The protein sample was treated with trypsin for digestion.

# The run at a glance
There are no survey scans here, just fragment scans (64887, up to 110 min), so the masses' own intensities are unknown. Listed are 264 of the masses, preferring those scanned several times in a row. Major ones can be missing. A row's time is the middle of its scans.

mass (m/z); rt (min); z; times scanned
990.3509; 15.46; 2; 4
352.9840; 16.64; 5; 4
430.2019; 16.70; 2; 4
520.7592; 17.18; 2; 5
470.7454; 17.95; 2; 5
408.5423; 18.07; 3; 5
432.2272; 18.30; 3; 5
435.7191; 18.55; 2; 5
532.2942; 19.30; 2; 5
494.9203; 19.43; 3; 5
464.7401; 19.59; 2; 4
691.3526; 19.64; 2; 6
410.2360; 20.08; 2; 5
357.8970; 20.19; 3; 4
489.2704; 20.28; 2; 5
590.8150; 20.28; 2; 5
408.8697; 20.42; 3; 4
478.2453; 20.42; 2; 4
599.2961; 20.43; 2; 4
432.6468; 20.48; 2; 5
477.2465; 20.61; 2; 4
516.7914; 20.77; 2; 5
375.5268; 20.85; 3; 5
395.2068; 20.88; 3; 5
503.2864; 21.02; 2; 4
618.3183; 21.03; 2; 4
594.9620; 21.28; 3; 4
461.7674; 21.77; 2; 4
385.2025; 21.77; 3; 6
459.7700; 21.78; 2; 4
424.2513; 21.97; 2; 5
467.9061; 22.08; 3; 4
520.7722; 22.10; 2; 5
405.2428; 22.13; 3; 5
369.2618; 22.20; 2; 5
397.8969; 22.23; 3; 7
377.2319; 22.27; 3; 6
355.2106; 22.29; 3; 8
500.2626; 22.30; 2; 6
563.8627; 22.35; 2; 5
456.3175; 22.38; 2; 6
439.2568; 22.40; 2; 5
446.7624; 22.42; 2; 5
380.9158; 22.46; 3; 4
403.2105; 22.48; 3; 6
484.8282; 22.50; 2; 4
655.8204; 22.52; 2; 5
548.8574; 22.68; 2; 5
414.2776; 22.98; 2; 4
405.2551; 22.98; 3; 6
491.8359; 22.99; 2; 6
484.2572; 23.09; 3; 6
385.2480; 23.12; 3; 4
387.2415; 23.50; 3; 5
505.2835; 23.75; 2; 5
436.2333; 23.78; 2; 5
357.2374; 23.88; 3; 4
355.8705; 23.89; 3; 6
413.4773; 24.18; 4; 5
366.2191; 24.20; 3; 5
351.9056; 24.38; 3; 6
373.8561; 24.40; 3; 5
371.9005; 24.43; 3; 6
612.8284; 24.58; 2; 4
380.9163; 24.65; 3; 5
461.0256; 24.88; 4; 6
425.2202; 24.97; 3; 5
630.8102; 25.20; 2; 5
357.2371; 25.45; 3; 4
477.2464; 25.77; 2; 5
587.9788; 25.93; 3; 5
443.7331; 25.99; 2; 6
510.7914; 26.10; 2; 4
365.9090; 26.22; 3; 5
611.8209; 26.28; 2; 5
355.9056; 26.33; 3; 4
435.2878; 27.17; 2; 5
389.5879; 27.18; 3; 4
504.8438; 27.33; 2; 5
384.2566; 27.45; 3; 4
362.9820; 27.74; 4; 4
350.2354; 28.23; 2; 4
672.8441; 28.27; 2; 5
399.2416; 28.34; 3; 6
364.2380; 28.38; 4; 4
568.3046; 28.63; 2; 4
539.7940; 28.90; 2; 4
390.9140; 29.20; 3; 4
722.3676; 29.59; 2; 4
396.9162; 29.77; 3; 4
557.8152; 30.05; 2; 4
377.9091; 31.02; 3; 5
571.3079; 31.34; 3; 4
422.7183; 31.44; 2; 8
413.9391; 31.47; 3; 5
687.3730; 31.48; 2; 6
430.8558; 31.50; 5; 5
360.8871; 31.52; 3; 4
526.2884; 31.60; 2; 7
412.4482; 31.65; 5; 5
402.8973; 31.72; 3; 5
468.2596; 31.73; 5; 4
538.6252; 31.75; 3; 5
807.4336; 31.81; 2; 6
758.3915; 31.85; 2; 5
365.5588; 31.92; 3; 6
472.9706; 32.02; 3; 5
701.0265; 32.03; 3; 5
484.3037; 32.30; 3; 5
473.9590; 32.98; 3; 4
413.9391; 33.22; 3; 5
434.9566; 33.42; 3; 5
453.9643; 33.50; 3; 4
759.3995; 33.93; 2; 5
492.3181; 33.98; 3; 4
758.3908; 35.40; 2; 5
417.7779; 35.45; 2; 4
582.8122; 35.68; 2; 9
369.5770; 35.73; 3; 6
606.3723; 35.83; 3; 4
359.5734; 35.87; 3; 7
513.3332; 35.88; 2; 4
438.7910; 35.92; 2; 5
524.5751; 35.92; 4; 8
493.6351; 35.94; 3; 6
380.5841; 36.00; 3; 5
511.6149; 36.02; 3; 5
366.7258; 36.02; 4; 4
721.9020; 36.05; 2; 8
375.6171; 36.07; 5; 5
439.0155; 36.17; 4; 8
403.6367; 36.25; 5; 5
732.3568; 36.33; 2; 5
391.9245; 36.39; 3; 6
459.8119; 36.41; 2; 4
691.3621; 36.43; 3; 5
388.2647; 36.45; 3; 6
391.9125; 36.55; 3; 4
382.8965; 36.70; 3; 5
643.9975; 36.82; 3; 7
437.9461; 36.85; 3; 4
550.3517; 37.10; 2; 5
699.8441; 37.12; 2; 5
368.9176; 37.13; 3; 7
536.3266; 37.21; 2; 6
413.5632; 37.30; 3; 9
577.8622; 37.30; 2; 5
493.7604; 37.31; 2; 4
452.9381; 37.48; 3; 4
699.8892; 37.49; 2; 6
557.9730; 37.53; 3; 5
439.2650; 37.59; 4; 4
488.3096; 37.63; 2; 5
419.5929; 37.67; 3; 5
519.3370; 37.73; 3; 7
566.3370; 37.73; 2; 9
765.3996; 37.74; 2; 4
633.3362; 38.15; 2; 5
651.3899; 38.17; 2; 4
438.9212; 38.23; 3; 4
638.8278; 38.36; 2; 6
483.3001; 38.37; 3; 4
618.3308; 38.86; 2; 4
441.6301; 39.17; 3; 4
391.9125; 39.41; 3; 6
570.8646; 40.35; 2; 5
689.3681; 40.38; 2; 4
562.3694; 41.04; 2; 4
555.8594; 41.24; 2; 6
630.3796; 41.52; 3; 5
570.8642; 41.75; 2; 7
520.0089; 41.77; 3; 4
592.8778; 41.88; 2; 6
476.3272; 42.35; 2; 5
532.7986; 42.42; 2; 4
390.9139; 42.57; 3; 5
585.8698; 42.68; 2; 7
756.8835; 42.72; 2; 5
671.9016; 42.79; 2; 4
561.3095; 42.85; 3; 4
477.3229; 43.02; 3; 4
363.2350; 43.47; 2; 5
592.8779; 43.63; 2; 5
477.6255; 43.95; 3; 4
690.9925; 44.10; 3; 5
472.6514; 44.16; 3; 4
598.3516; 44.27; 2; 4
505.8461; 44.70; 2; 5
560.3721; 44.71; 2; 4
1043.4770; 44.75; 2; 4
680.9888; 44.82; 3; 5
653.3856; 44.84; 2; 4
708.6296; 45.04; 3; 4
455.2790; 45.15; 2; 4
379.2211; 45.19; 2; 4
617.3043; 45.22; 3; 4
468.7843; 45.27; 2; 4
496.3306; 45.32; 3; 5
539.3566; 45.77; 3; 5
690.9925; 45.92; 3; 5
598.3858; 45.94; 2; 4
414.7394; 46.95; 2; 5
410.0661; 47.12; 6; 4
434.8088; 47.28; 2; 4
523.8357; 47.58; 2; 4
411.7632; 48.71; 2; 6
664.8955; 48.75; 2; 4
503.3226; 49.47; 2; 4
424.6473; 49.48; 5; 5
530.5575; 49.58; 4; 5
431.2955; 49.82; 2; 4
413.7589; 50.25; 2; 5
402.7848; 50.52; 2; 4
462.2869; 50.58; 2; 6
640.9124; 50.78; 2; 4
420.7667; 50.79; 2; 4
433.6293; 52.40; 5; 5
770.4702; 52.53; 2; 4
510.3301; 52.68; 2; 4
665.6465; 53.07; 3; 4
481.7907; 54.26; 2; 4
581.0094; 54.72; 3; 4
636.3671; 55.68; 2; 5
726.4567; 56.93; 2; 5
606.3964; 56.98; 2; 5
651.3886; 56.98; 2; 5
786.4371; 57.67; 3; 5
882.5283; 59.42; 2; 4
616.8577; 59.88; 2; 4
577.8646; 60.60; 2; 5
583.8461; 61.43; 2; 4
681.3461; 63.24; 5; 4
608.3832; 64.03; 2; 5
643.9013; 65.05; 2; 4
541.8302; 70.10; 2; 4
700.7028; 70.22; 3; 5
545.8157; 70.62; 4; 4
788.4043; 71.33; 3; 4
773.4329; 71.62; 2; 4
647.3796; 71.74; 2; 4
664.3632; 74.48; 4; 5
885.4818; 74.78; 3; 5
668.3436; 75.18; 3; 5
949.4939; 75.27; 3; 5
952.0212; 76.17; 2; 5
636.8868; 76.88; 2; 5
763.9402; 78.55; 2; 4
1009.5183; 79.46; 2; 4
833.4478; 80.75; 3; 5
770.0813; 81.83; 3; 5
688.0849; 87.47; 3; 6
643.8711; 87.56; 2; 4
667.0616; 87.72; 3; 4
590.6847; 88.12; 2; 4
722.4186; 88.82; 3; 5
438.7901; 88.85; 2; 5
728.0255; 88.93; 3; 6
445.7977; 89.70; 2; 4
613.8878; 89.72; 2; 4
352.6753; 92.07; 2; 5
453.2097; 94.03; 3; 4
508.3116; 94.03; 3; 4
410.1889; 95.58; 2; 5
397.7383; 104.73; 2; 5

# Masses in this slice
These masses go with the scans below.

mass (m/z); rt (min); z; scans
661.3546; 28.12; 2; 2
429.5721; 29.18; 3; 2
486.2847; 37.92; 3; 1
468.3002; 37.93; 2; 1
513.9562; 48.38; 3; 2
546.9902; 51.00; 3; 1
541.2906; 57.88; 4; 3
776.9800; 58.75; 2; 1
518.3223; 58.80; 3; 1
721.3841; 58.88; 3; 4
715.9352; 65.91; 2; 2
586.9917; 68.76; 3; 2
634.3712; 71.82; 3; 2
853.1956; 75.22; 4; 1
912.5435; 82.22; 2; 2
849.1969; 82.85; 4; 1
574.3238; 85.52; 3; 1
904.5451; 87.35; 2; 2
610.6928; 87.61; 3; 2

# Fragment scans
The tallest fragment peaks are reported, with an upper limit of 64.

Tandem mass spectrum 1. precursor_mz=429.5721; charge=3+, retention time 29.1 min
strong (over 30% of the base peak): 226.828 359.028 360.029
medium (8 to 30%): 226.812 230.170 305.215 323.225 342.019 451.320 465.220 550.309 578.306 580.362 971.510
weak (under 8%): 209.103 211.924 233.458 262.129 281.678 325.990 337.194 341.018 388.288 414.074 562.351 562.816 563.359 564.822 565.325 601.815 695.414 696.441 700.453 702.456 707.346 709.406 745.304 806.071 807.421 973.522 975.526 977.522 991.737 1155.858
Putative IDs:
- HAAQGLEEK[TMTpro] - 99%
Peak assignments: b2+ = 209.103, b3-H2O+ = 262.129, y2-H2O++ = 281.678, whole tag = 305.215, y1+ = 451.320, b5+ = 465.220, a6+ = 550.309, y2-H2O+ = 562.351, b6+ = 578.306, y2+ = 580.362, b7+ = 707.346, y3+ = 709.406

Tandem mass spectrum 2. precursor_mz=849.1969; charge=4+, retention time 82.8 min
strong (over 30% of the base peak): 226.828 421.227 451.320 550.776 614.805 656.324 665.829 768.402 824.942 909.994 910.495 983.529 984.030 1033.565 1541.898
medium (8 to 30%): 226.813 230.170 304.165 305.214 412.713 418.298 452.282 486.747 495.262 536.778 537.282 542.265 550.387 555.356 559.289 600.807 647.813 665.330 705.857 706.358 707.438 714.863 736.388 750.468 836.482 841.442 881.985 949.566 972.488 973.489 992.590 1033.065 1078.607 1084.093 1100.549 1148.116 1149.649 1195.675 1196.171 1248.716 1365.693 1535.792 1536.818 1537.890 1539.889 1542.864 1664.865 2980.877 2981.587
Putative IDs:
- [TMTpro]-IHNGDMQQTVFGILGINEEEQREK[TMTpro] - 99%
Peak assignments: internal VFG = 304.165, whole tag = 305.214, b5-NH3++ = 412.713, b1+ = 418.298, b5++ = 421.227, y1+ = 451.320, b6++ = 486.747, b7-NH3++ = 542.265, b7++ = 550.776, b2+ = 555.356, b8++ = 614.805, b9-H2O++ = 656.324, b9++ = 665.330, b9++ M+1 = 665.829, b10-H2O++ = 705.857, b10-H2O++ M+1 = 706.358, b10++ = 714.863, y10++ = 768.402, y11++ = 824.942, b5+ = 841.442, y13++ = 909.994, y13++ M+1 = 910.495, b6+ = 972.488, b6+ M+1 = 973.489, y14++ = 983.529, y14++ M+1 = 984.030, y15++ = 1033.065, y15++ M+1 = 1033.565, b7+ = 1100.549, y8+ = 1365.693, y10+ = 1535.792

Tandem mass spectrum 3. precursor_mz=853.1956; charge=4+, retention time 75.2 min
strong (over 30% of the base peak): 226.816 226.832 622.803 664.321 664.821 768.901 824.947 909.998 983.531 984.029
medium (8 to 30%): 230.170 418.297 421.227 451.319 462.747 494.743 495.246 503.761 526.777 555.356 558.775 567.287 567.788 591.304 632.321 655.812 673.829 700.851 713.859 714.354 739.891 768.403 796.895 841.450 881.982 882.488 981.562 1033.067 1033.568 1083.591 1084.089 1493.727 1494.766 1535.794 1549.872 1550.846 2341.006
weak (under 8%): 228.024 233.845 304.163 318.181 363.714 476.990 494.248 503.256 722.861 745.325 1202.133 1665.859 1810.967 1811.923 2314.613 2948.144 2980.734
Against scan 2, this peptide measures about 15.99 Da heavier. Shared peaks include scan 2's b5++, y1+, y10+, y10++, y11++, y13++, y14++ and y15++. Moved by the same mass, divided by the ion's charge: that scan's b6++ to 494.743, b7++ to 558.775, b8++ to 622.803, b10++ to 722.861.
Putative IDs:
- [TMTpro]-IHNGDM[Oxidation]QQTVFGILGINEEEQREK[TMTpro] - 99%
Peak assignments: internal VFG = 304.163, internal FGI = 318.181, b4++ = 363.714, b1+ = 418.297, b5++ = 421.227, y1+ = 451.319, b6++ = 494.743, b6++ M+1 = 495.246, b2+ = 555.356, b7++ = 558.775, b8++ = 622.803, b9-H2O++ = 664.321, b9-H2O++ M+1 = 664.821, b10-H2O++ = 713.859, b10-NH3++ = 714.354, b10++ = 722.861, y9++ = 739.891, y10++ = 768.403, y10++ M+1 = 768.901, y11++ = 824.947, b5+ = 841.450, y13++ = 909.998, y14++ = 983.531, y14++ M+1 = 984.029, y15++ = 1033.067, y15++ M+1 = 1033.568, y16++ = 1083.591, y16++ M+1 = 1084.089, y10+ = 1535.794, b14-CH4SO+ = 1810.967

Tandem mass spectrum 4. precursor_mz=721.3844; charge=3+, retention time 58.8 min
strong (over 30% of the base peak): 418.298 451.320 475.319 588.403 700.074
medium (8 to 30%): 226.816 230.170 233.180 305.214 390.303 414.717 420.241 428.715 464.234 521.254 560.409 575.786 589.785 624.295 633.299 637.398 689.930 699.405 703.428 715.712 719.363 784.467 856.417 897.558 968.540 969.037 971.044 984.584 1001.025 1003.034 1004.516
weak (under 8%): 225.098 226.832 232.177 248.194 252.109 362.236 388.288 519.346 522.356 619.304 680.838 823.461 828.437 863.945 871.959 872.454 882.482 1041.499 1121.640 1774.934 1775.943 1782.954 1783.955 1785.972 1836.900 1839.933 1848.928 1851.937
Putative IDs:
- [TMTpro]-N[Deamidated]NAGGHANHSLFWK[TMTpro] - 98%
Peak assignments: internal GGH = 252.109, whole tag = 305.214, b1+ = 420.241, b6++ = 428.715, y1+ = 451.320, b7++ = 464.234, b8++ = 521.254, b9++ = 589.785, b10-H2O++ = 624.295, b10++ = 633.299, y2+ = 637.398, b11-H2O++ = 680.838, prec-NH3+++ = 715.712, b5+ = 719.363, y3+ = 784.467, b6+ = 856.417, y13++ = 871.959, y13++ M+1 = 872.454, y4+ = 897.558, y5+ = 984.584, b8+ = 1041.499, y6+ = 1121.640

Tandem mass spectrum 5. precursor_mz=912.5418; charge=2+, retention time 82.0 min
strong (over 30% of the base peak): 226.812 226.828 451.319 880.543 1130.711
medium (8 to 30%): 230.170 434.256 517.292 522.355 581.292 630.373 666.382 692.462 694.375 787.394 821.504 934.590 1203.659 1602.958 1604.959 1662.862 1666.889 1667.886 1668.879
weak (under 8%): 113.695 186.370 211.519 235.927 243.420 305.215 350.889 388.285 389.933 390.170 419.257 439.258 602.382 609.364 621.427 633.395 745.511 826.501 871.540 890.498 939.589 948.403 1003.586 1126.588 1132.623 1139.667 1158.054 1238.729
Putative IDs:
- [TMTpro]-EM[Oxidation]LPVLEAVAK[TMTpro] - 99%
Peak assignments: whole tag = 305.215, b1+ = 434.256, internal PVLE = 439.258, y1+ = 451.319, b2-CH4SO+ = 517.292, y2+ = 522.355, b2+ = 581.292, internal PVLEAV = 609.364, y3+ = 621.427, a3+ = 666.382, y4+ = 692.462, b3+ = 694.375, y5+ = 821.504, b5-CH4SO+ = 826.501, prec-CH4SO++ = 880.543, b5+ = 890.498, y6+ = 934.590, b6-CH4SO+ = 939.589, b6+ = 1003.586, y8+ = 1130.711, b7+ = 1132.623, b8-CH4SO+ = 1139.667, b8+ = 1203.659, b9-CH4SO+ = 1238.729

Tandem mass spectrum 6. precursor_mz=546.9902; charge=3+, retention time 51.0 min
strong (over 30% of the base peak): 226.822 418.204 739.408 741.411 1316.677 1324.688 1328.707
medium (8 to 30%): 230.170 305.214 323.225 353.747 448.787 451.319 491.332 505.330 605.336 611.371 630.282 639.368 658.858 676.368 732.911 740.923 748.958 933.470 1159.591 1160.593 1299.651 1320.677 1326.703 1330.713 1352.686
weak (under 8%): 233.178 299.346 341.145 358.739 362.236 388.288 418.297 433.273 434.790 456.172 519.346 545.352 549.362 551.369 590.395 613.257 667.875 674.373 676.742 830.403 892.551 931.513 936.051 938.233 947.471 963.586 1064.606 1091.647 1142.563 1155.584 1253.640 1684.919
Putative IDs:
- [TMTpro]-GWGAAADVK[TMTpro]R - 90%
Peak assignments: whole tag = 305.214, y3++ = 353.747, b1+ = 362.236, y2-NH3+ = 590.395, b3+ = 605.336, y9++ = 639.368, b4+ = 676.368, y5+ = 892.551, b7+ = 933.470, y6+ = 963.586, y8+ = 1091.647

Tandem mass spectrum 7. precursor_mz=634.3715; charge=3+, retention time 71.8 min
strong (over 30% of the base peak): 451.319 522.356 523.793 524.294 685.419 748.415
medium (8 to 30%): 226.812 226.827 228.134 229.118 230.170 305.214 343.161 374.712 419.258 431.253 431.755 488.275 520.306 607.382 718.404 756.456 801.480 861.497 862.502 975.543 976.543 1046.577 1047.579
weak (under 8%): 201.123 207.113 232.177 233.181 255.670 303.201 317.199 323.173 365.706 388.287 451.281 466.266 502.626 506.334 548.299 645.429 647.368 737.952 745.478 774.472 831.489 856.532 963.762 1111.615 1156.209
Putative IDs:
- [TMTpro]-NTLDLNAVAYAK[TMTpro] - 99%
Peak assignments: internal LD-CO = 201.123, internal LN = 228.134, internal LD = 229.118, whole tag = 305.214, internal DLN = 343.161, b1+ = 419.258, y1+ = 451.319, b2+ = 520.306, y2+ = 522.356, y3+ = 685.419, b4+ = 748.415, y4+ = 756.456, b5+ = 861.497, b5+ M+1 = 862.502, b6+ = 975.543, b7+ = 1046.577

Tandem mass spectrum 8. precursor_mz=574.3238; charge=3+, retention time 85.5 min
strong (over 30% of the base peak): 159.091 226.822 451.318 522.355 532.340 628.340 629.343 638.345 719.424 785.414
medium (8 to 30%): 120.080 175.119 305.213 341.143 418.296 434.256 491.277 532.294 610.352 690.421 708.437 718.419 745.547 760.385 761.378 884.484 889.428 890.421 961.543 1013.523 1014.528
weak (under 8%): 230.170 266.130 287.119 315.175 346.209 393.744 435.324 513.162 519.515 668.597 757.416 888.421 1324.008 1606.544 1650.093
Putative IDs:
- [TMTpro]-EGFFVEWAK[TMTpro] - 99%
Peak assignments: immonium F = 120.080, immonium W = 159.091, whole tag = 305.213, y3-NH3++ = 346.209, b1+ = 434.256, y1+ = 451.318, b2+ = 491.277, y2+ = 522.355, a3+ = 610.352, b3+ = 638.345, y3-H2O+ = 690.421, y3+ = 708.437, a4+ = 757.416, b4+ = 785.414, b5+ = 884.484, b6+ = 1013.523, b6+ M+1 = 1014.528

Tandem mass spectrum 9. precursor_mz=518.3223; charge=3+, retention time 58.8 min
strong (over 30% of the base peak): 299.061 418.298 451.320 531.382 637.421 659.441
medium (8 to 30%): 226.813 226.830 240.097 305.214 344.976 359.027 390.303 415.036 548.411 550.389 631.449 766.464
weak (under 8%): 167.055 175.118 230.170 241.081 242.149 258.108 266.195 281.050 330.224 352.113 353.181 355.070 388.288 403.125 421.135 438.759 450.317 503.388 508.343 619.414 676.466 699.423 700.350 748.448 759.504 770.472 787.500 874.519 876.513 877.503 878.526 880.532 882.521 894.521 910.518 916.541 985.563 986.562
Putative IDs:
- [TMTpro]-ILQQESVK[TMTpro] - 99%
Peak assignments: internal QE-H2O = 240.097, internal LQ = 242.149, internal QE = 258.108, whole tag = 305.214, a1+ = 390.303, b1+ = 418.298, y5-H2O++ = 438.759, y1+ = 451.320, a2+ = 503.388, b2+ = 531.382, y2+ = 550.389, y3-H2O+ = 619.414, a3+ = 631.449, y3+ = 637.421, b3+ = 659.441, y4-H2O+ = 748.448, a4+ = 759.504, y4+ = 766.464, b4-NH3+ = 770.472, b4+ = 787.500, y5-H2O+ = 876.513, y5-NH3+ = 877.503, y5+ = 894.521, b5+ = 916.541, b6-H2O+ = 985.563, b6-H2O+ M+1 = 986.562

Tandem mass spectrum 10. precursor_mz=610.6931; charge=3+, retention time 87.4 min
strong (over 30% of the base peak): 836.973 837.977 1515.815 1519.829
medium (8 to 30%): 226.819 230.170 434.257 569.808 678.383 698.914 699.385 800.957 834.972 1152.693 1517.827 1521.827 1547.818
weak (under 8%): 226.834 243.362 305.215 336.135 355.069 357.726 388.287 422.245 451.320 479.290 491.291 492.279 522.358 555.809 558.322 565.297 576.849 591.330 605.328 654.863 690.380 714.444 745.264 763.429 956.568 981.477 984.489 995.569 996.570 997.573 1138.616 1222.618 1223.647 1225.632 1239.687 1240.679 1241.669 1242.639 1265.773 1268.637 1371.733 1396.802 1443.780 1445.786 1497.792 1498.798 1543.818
Putative IDs:
- [TMTpro]-EMLPVLEAVAK[TMTpro] with a sodium ion in place of a proton (+21.982 Da) (unlocalised) - 40%
Peak assignments: whole tag = 305.215, y5++ = 422.245, b1+ = 434.257, y1+ = 451.320, y2+ = 522.358, b2+ = 565.297, y8++ = 576.849, b3+ = 678.383, y10++ = 698.914, y6+ = 956.568, b7+ = 1138.616, y8+ = 1152.693, y9+ = 1265.773, y10+ = 1396.802

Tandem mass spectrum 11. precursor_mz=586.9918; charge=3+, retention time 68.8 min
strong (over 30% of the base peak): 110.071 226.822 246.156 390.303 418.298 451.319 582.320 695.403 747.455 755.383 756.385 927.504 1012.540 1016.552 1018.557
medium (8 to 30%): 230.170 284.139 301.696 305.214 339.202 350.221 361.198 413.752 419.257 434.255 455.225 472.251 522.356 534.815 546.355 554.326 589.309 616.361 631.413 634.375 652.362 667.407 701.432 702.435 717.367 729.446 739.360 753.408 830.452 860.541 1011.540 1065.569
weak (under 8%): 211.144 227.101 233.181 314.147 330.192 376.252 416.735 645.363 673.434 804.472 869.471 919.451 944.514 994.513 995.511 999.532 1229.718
Putative IDs:
- [TMTpro]-NYIHPLQVEWR - 99%
Peak assignments: immonium H = 110.071, whole tag = 305.214, internal PLQ = 339.202, y2+ = 361.198, b4++ = 416.735, b1+ = 419.257, a2+ = 554.326, b2+ = 582.320, y4+ = 589.309, a3+ = 667.407, b3+ = 695.403, y5+ = 717.367, y6+ = 830.452, y7+ = 927.504

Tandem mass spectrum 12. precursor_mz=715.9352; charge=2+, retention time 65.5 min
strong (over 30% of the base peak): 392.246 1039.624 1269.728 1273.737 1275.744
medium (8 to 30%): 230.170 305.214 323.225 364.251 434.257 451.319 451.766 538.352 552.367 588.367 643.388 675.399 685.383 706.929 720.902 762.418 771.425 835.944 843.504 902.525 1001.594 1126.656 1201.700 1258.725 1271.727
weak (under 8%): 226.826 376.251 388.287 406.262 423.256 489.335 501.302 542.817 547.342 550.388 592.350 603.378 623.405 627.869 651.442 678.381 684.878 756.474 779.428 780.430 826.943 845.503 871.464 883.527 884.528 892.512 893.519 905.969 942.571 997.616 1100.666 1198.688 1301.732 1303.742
Putative IDs:
- [TMTpro]-SPVSIGGVVVGR - 99%
Peak assignments: whole tag = 305.214, a1+ = 364.251, b1+ = 392.246, b3+ = 588.367, y7+ = 643.388, b4+ = 675.399, prec-H2O++ = 706.929, y8+ = 756.474, y9+ = 843.504, b6+ = 845.503, b7+ = 902.525, y10+ = 942.571, b8+ = 1001.594, y11+ = 1039.624, b9+ = 1100.666
Another precursor seems to contribute: [TMTpro]-ELMTISK[TMTpro], charge 2, m/z 715.43; its peaks: y1+ = 451.319, y2+ = 538.352, b2+ = 547.342, b3+ = 678.381, b4+ = 779.428, y5+ = 883.527, b5+ = 892.512

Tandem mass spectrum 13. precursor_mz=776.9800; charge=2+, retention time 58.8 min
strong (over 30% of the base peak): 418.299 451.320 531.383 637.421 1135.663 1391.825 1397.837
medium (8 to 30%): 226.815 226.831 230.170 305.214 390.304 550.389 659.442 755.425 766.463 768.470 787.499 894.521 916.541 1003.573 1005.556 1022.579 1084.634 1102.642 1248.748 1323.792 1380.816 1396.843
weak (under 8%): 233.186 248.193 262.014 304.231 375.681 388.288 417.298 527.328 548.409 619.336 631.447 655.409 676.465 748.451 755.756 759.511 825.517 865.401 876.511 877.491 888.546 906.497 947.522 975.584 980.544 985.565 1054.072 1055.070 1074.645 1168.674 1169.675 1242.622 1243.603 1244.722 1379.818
The same neutral mass as scan 9, in a different charge state and at about the same time. The peaks in common include that scan's b3+, b4+, b5+, y1+, y2+, y3+, y4+ and y5+.
Putative IDs:
- [TMTpro]-ILQQESVK[TMTpro] - 99%
Peak assignments: whole tag = 305.214, a1+ = 390.304, b1+ = 418.299, y1+ = 451.320, b2+ = 531.383, y2+ = 550.389, a3+ = 631.447, y3+ = 637.421, b3+ = 659.442, y4-H2O+ = 748.451, y4+ = 766.463, prec-NH3++ = 768.470, b4+ = 787.499, y5-H2O+ = 876.511, y5-NH3+ = 877.491, a5+ = 888.546, y5+ = 894.521, b5+ = 916.541, a6+ = 975.584, b6-H2O+ = 985.565, b6+ = 1003.573, y6-NH3+ = 1005.556, y6+ = 1022.579, a7+ = 1074.645, b7-H2O+ = 1084.634, b7+ = 1102.642, y7+ = 1135.663

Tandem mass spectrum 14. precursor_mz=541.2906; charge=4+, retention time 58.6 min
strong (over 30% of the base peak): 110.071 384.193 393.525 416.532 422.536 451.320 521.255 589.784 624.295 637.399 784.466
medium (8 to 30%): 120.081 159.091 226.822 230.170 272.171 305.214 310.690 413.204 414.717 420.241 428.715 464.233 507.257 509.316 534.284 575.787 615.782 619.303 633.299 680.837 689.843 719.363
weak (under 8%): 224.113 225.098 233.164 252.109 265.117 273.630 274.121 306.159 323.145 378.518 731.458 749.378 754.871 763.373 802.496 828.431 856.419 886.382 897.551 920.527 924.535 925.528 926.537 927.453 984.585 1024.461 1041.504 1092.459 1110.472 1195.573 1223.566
The same neutral mass as scan 4, at another charge and at about the same time. The peaks in common include scan 4's b8++, b9++, b10++, y1+, y2+, y3+, y4+ and y5+.
Putative IDs:
- [TMTpro]-N[Deamidated]NAGGHANHSLFWK[TMTpro] - 95%
Peak assignments: immonium H = 110.071, immonium F = 120.081, immonium W = 159.091, internal NH-CO = 224.113, internal HS = 225.098, internal NH = 252.109, whole tag = 305.214, y2-NH3++ = 310.690, internal HAN = 323.145, b9+++ = 393.525, b1+ = 420.241, b10+++ = 422.536, b6++ = 428.715, y1+ = 451.320, b7++ = 464.233, b8++ = 521.255, b2+ = 534.284, b9++ = 589.784, b10-H2O++ = 624.295, b10++ = 633.299, y2+ = 637.399, b11-H2O++ = 680.837, b11++ = 689.843, b5+ = 719.363, b12++ = 763.373, y3+ = 784.466, a6+ = 828.431, b6+ = 856.419, y4+ = 897.551, b7+ = 927.453, y5+ = 984.585, b8+ = 1041.504

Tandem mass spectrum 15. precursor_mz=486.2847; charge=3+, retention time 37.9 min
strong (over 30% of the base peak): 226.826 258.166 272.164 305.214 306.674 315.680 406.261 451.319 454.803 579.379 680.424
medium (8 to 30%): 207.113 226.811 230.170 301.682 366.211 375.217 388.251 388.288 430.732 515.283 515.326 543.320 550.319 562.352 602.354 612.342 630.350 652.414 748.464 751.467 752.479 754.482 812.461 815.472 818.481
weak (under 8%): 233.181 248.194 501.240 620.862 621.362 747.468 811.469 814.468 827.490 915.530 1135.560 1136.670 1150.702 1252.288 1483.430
Putative IDs:
- [TMTpro]-THSFTQK[TMTpro] - 99%
Peak assignments: b2++ = 272.164, whole tag = 305.214, b3-H2O++ = 306.674, b3++ = 315.680, b1+ = 406.261, b5-H2O++ = 430.732, y1+ = 451.319, a2+ = 515.326, b2+ = 543.320, y2-NH3+ = 562.352, y2+ = 579.379, a3+ = 602.354, b3-H2O+ = 612.342, b3+ = 630.350, y3+ = 680.424, y4+ = 827.490

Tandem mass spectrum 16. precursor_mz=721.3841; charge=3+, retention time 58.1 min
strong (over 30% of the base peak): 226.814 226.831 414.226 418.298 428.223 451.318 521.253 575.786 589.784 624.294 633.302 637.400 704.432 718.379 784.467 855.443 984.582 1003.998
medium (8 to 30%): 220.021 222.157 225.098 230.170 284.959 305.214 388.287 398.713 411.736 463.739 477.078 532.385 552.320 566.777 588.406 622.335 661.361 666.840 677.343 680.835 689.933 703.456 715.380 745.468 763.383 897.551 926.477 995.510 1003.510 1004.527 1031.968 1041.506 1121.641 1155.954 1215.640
The same precursor as scan 4. A modification may sit on another residue here, which would move the fragments between the two sites. Recurring here: scan 4's b9++, b10++, y1+, y2+, y3+, y4+, y5+ and y6+.
Putative IDs:
- [TMTpro]-NNAGGHAN[Deamidated]HSLFWK[TMTpro] - 99%
Peak assignments: internal HS = 225.098, whole tag = 305.214, b6++ = 428.223, y1+ = 451.318, b7++ = 463.739, b8++ = 521.253, y6-H2O++ = 552.320, b9++ = 589.784, b10-H2O++ = 624.294, b10++ = 633.302, y2+ = 637.400, b4+ = 661.361, b11-H2O++ = 680.835, prec-H2O+++ = 715.380, b5+ = 718.379, b12++ = 763.383, y3+ = 784.467, b6+ = 855.443, y4+ = 897.551, b7+ = 926.477, y5+ = 984.582, b8+ = 1041.506, y6+ = 1121.641

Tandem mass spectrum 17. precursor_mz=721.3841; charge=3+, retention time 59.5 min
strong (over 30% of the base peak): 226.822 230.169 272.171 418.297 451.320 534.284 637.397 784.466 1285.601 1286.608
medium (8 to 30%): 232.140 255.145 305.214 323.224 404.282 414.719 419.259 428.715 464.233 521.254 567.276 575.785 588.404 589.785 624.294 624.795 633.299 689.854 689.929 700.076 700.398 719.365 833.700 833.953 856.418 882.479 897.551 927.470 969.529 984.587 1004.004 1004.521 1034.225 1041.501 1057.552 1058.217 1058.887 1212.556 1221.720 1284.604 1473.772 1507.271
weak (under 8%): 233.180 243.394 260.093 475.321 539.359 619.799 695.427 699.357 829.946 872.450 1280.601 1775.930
The same precursor as scan 16. A modification may sit on another residue here, which would move the fragments between the two sites. Shared peaks include that scan's b8++, b9++, b10++, y1+, y2+, y3+, y4+ and y5+.
Putative IDs:
- [TMTpro]-NN[Deamidated]AGGHANHSLFWK[TMTpro] - 98%
Peak assignments: whole tag = 305.214, b1+ = 419.259, b6++ = 428.715, y1+ = 451.320, b7++ = 464.233, b8++ = 521.254, b2+ = 534.284, b9++ = 589.785, b10-H2O++ = 624.294, b10-H2O++ M+1 = 624.795, b10++ = 633.299, y2+ = 637.397, b5+ = 719.365, y3+ = 784.466, b6+ = 856.418, y13++ = 872.450, y4+ = 897.551, y5+ = 984.587, b8+ = 1041.501

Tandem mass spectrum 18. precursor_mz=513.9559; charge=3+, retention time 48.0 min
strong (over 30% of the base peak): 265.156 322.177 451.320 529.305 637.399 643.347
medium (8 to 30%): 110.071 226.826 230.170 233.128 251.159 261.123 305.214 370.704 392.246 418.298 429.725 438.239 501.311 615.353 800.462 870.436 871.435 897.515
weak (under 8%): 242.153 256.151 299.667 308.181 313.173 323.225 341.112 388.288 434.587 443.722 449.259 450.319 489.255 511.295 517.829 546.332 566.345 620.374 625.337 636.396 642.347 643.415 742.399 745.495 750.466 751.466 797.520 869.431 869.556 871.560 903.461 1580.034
Putative IDs:
- [TMTpro]-SHNPYWK[TMTpro] - 99%
Peak assignments: immonium H = 110.071, internal PY-CO = 233.128, b2-H2O++ = 256.151, internal PY = 261.123, b2++ = 265.156, whole tag = 305.214, b3-H2O++ = 313.173, b3++ = 322.177, b4++ = 370.704, b1+ = 392.246, b5-NH3++ = 443.722, y4++ = 449.259, y1+ = 451.320, a2+ = 501.311, b2-H2O+ = 511.295, b2+ = 529.305, a3+ = 615.353, y2-NH3+ = 620.374, b3-H2O+ = 625.337, y2+ = 637.399, b3+ = 643.347, y3+ = 800.462, y4+ = 897.515, b5+ = 903.461

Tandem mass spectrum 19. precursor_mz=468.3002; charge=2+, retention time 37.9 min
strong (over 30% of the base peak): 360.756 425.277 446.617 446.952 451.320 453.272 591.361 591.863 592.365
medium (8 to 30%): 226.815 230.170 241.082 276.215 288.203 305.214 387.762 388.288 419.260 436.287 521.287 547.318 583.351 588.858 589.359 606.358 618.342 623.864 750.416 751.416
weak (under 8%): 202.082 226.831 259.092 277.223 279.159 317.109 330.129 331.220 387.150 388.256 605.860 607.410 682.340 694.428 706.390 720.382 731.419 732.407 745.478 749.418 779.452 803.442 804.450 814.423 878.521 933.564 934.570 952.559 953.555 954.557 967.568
Putative IDs: not identified

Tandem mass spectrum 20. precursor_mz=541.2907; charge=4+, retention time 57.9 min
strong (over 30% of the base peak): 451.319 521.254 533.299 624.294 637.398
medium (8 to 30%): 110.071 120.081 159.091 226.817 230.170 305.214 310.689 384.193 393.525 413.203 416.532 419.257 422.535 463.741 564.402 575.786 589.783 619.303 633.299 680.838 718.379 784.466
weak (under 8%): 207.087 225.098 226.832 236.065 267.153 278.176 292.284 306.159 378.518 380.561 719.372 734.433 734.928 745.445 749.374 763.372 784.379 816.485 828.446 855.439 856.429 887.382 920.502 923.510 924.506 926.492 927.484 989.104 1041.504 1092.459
The same precursor as scan 14. A modification may sit on another residue here, which would move the fragments between the two sites. Shared peaks include that scan's b9++, b9+++, b10++, b10+++, b12++, y1+, y2+ and y3+.
Putative IDs:
- [TMTpro]-NNAGGHAN[Deamidated]HSLFWK[TMTpro] - 99%
Peak assignments: immonium H = 110.071, immonium F = 120.081, immonium W = 159.091, internal HS-H2O = 207.087, internal HS = 225.098, whole tag = 305.214, y2-NH3++ = 310.689, b9+++ = 393.525, b1+ = 419.257, b10+++ = 422.535, y1+ = 451.319, b7++ = 463.741, b8++ = 521.254, b2+ = 533.299, b9++ = 589.783, b10-H2O++ = 624.294, b10++ = 633.299, y2+ = 637.398, b11-H2O++ = 680.838, b5+ = 718.379, b12++ = 763.372, y3+ = 784.466, b6+ = 855.439, b8+ = 1041.504

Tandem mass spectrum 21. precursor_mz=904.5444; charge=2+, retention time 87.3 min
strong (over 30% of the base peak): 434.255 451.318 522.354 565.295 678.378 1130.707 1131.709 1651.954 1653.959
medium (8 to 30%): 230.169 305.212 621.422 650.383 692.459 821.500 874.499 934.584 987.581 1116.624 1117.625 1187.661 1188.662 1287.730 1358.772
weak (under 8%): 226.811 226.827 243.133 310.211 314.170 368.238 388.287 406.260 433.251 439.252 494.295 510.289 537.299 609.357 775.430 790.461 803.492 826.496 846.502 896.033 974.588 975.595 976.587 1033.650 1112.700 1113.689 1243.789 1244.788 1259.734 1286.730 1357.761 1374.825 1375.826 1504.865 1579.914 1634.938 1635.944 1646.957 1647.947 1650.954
Relative to scan 5, the neutral mass is about 15.99 Da lighter. The peaks in common include scan 5's b1+, y1+, y2+, y3+, y4+, y5+, y6+ and y8+. Moved by the same mass: that scan's b2+ to 565.295, b3+ to 678.378, b5+ to 874.499, b6+ to 987.581, b7+ to 1116.624.
Putative IDs:
- [TMTpro]-EMLPVLEAVAK[TMTpro] - 99%
Peak assignments: internal LE = 243.133, whole tag = 305.212, internal LPV = 310.211, internal LEA = 314.170, a1+ = 406.260, b1+ = 434.255, internal PVLE = 439.252, y1+ = 451.318, internal PVLEA = 510.289, y2+ = 522.354, a2+ = 537.299, b2+ = 565.295, internal PVLEAV = 609.357, y3+ = 621.422, a3+ = 650.383, b3+ = 678.378, y4+ = 692.459, b4+ = 775.430, y5-H2O+ = 803.492, y5+ = 821.500, a5+ = 846.502, b5+ = 874.499, prec-NH3++ = 896.033, y6+ = 934.584, b6+ = 987.581, y7+ = 1033.650, y8-H2O+ = 1112.700, b7+ = 1116.624, b7+ M+1 = 1117.625, y8+ = 1130.707, y8+ M+1 = 1131.709, b8+ = 1187.661, b8+ M+1 = 1188.662, y9+ = 1243.789, b9+ = 1286.730, b10+ = 1357.761, y10+ = 1374.825

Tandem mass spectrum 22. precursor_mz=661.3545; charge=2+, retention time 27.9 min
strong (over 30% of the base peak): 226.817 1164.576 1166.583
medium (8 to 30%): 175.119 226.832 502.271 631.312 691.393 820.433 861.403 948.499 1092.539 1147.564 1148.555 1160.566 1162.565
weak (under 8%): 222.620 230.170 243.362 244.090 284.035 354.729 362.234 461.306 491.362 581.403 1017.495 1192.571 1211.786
Putative IDs:
- [TMTpro]-GVTQ[Deamidated]EQAQR - 98%
Peak assignments: y1+ = 175.119, b1+ = 362.234, b2+ = 461.306, y4+ = 502.271, y5+ = 631.312, b4+ = 691.393, b5+ = 820.433, y7+ = 861.403, b6+ = 948.499

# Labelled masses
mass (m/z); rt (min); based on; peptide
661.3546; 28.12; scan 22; [TMTpro]-GVTQ[Deamidated]EQAQR
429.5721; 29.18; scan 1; HAAQGLEEK[TMTpro]
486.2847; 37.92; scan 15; [TMTpro]-THSFTQK[TMTpro]
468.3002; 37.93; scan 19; no label
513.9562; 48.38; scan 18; [TMTpro]-SHNPYWK[TMTpro]
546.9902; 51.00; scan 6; [TMTpro]-GWGAAADVK[TMTpro]R
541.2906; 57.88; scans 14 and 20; [TMTpro]-NNAGGHAN[Deamidated]HSLFWK[TMTpro]
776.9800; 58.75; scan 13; [TMTpro]-ILQQESVK[TMTpro]
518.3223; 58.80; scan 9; [TMTpro]-ILQQESVK[TMTpro]
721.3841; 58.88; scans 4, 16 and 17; [TMTpro]-NNAGGHAN[Deamidated]HSLFWK[TMTpro]
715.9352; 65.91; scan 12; [TMTpro]-SPVSIGGVVVGR
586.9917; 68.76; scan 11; [TMTpro]-NYIHPLQVEWR
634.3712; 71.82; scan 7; [TMTpro]-NTLDLNAVAYAK[TMTpro]
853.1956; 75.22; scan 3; [TMTpro]-IHNGDM[Oxidation]QQTVFGILGINEEEQREK[TMTpro]
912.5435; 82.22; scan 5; [TMTpro]-EM[Oxidation]LPVLEAVAK[TMTpro]
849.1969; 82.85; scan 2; [TMTpro]-IHNGDMQQTVFGILGINEEEQREK[TMTpro]
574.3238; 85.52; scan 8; [TMTpro]-EGFFVEWAK[TMTpro]
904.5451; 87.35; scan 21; [TMTpro]-EMLPVLEAVAK[TMTpro]
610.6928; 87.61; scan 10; [TMTpro]-EMLPVLEAVAK[TMTpro] with a sodium ion in place of a proton (+21.982 Da) (unlocalised) (only a guess)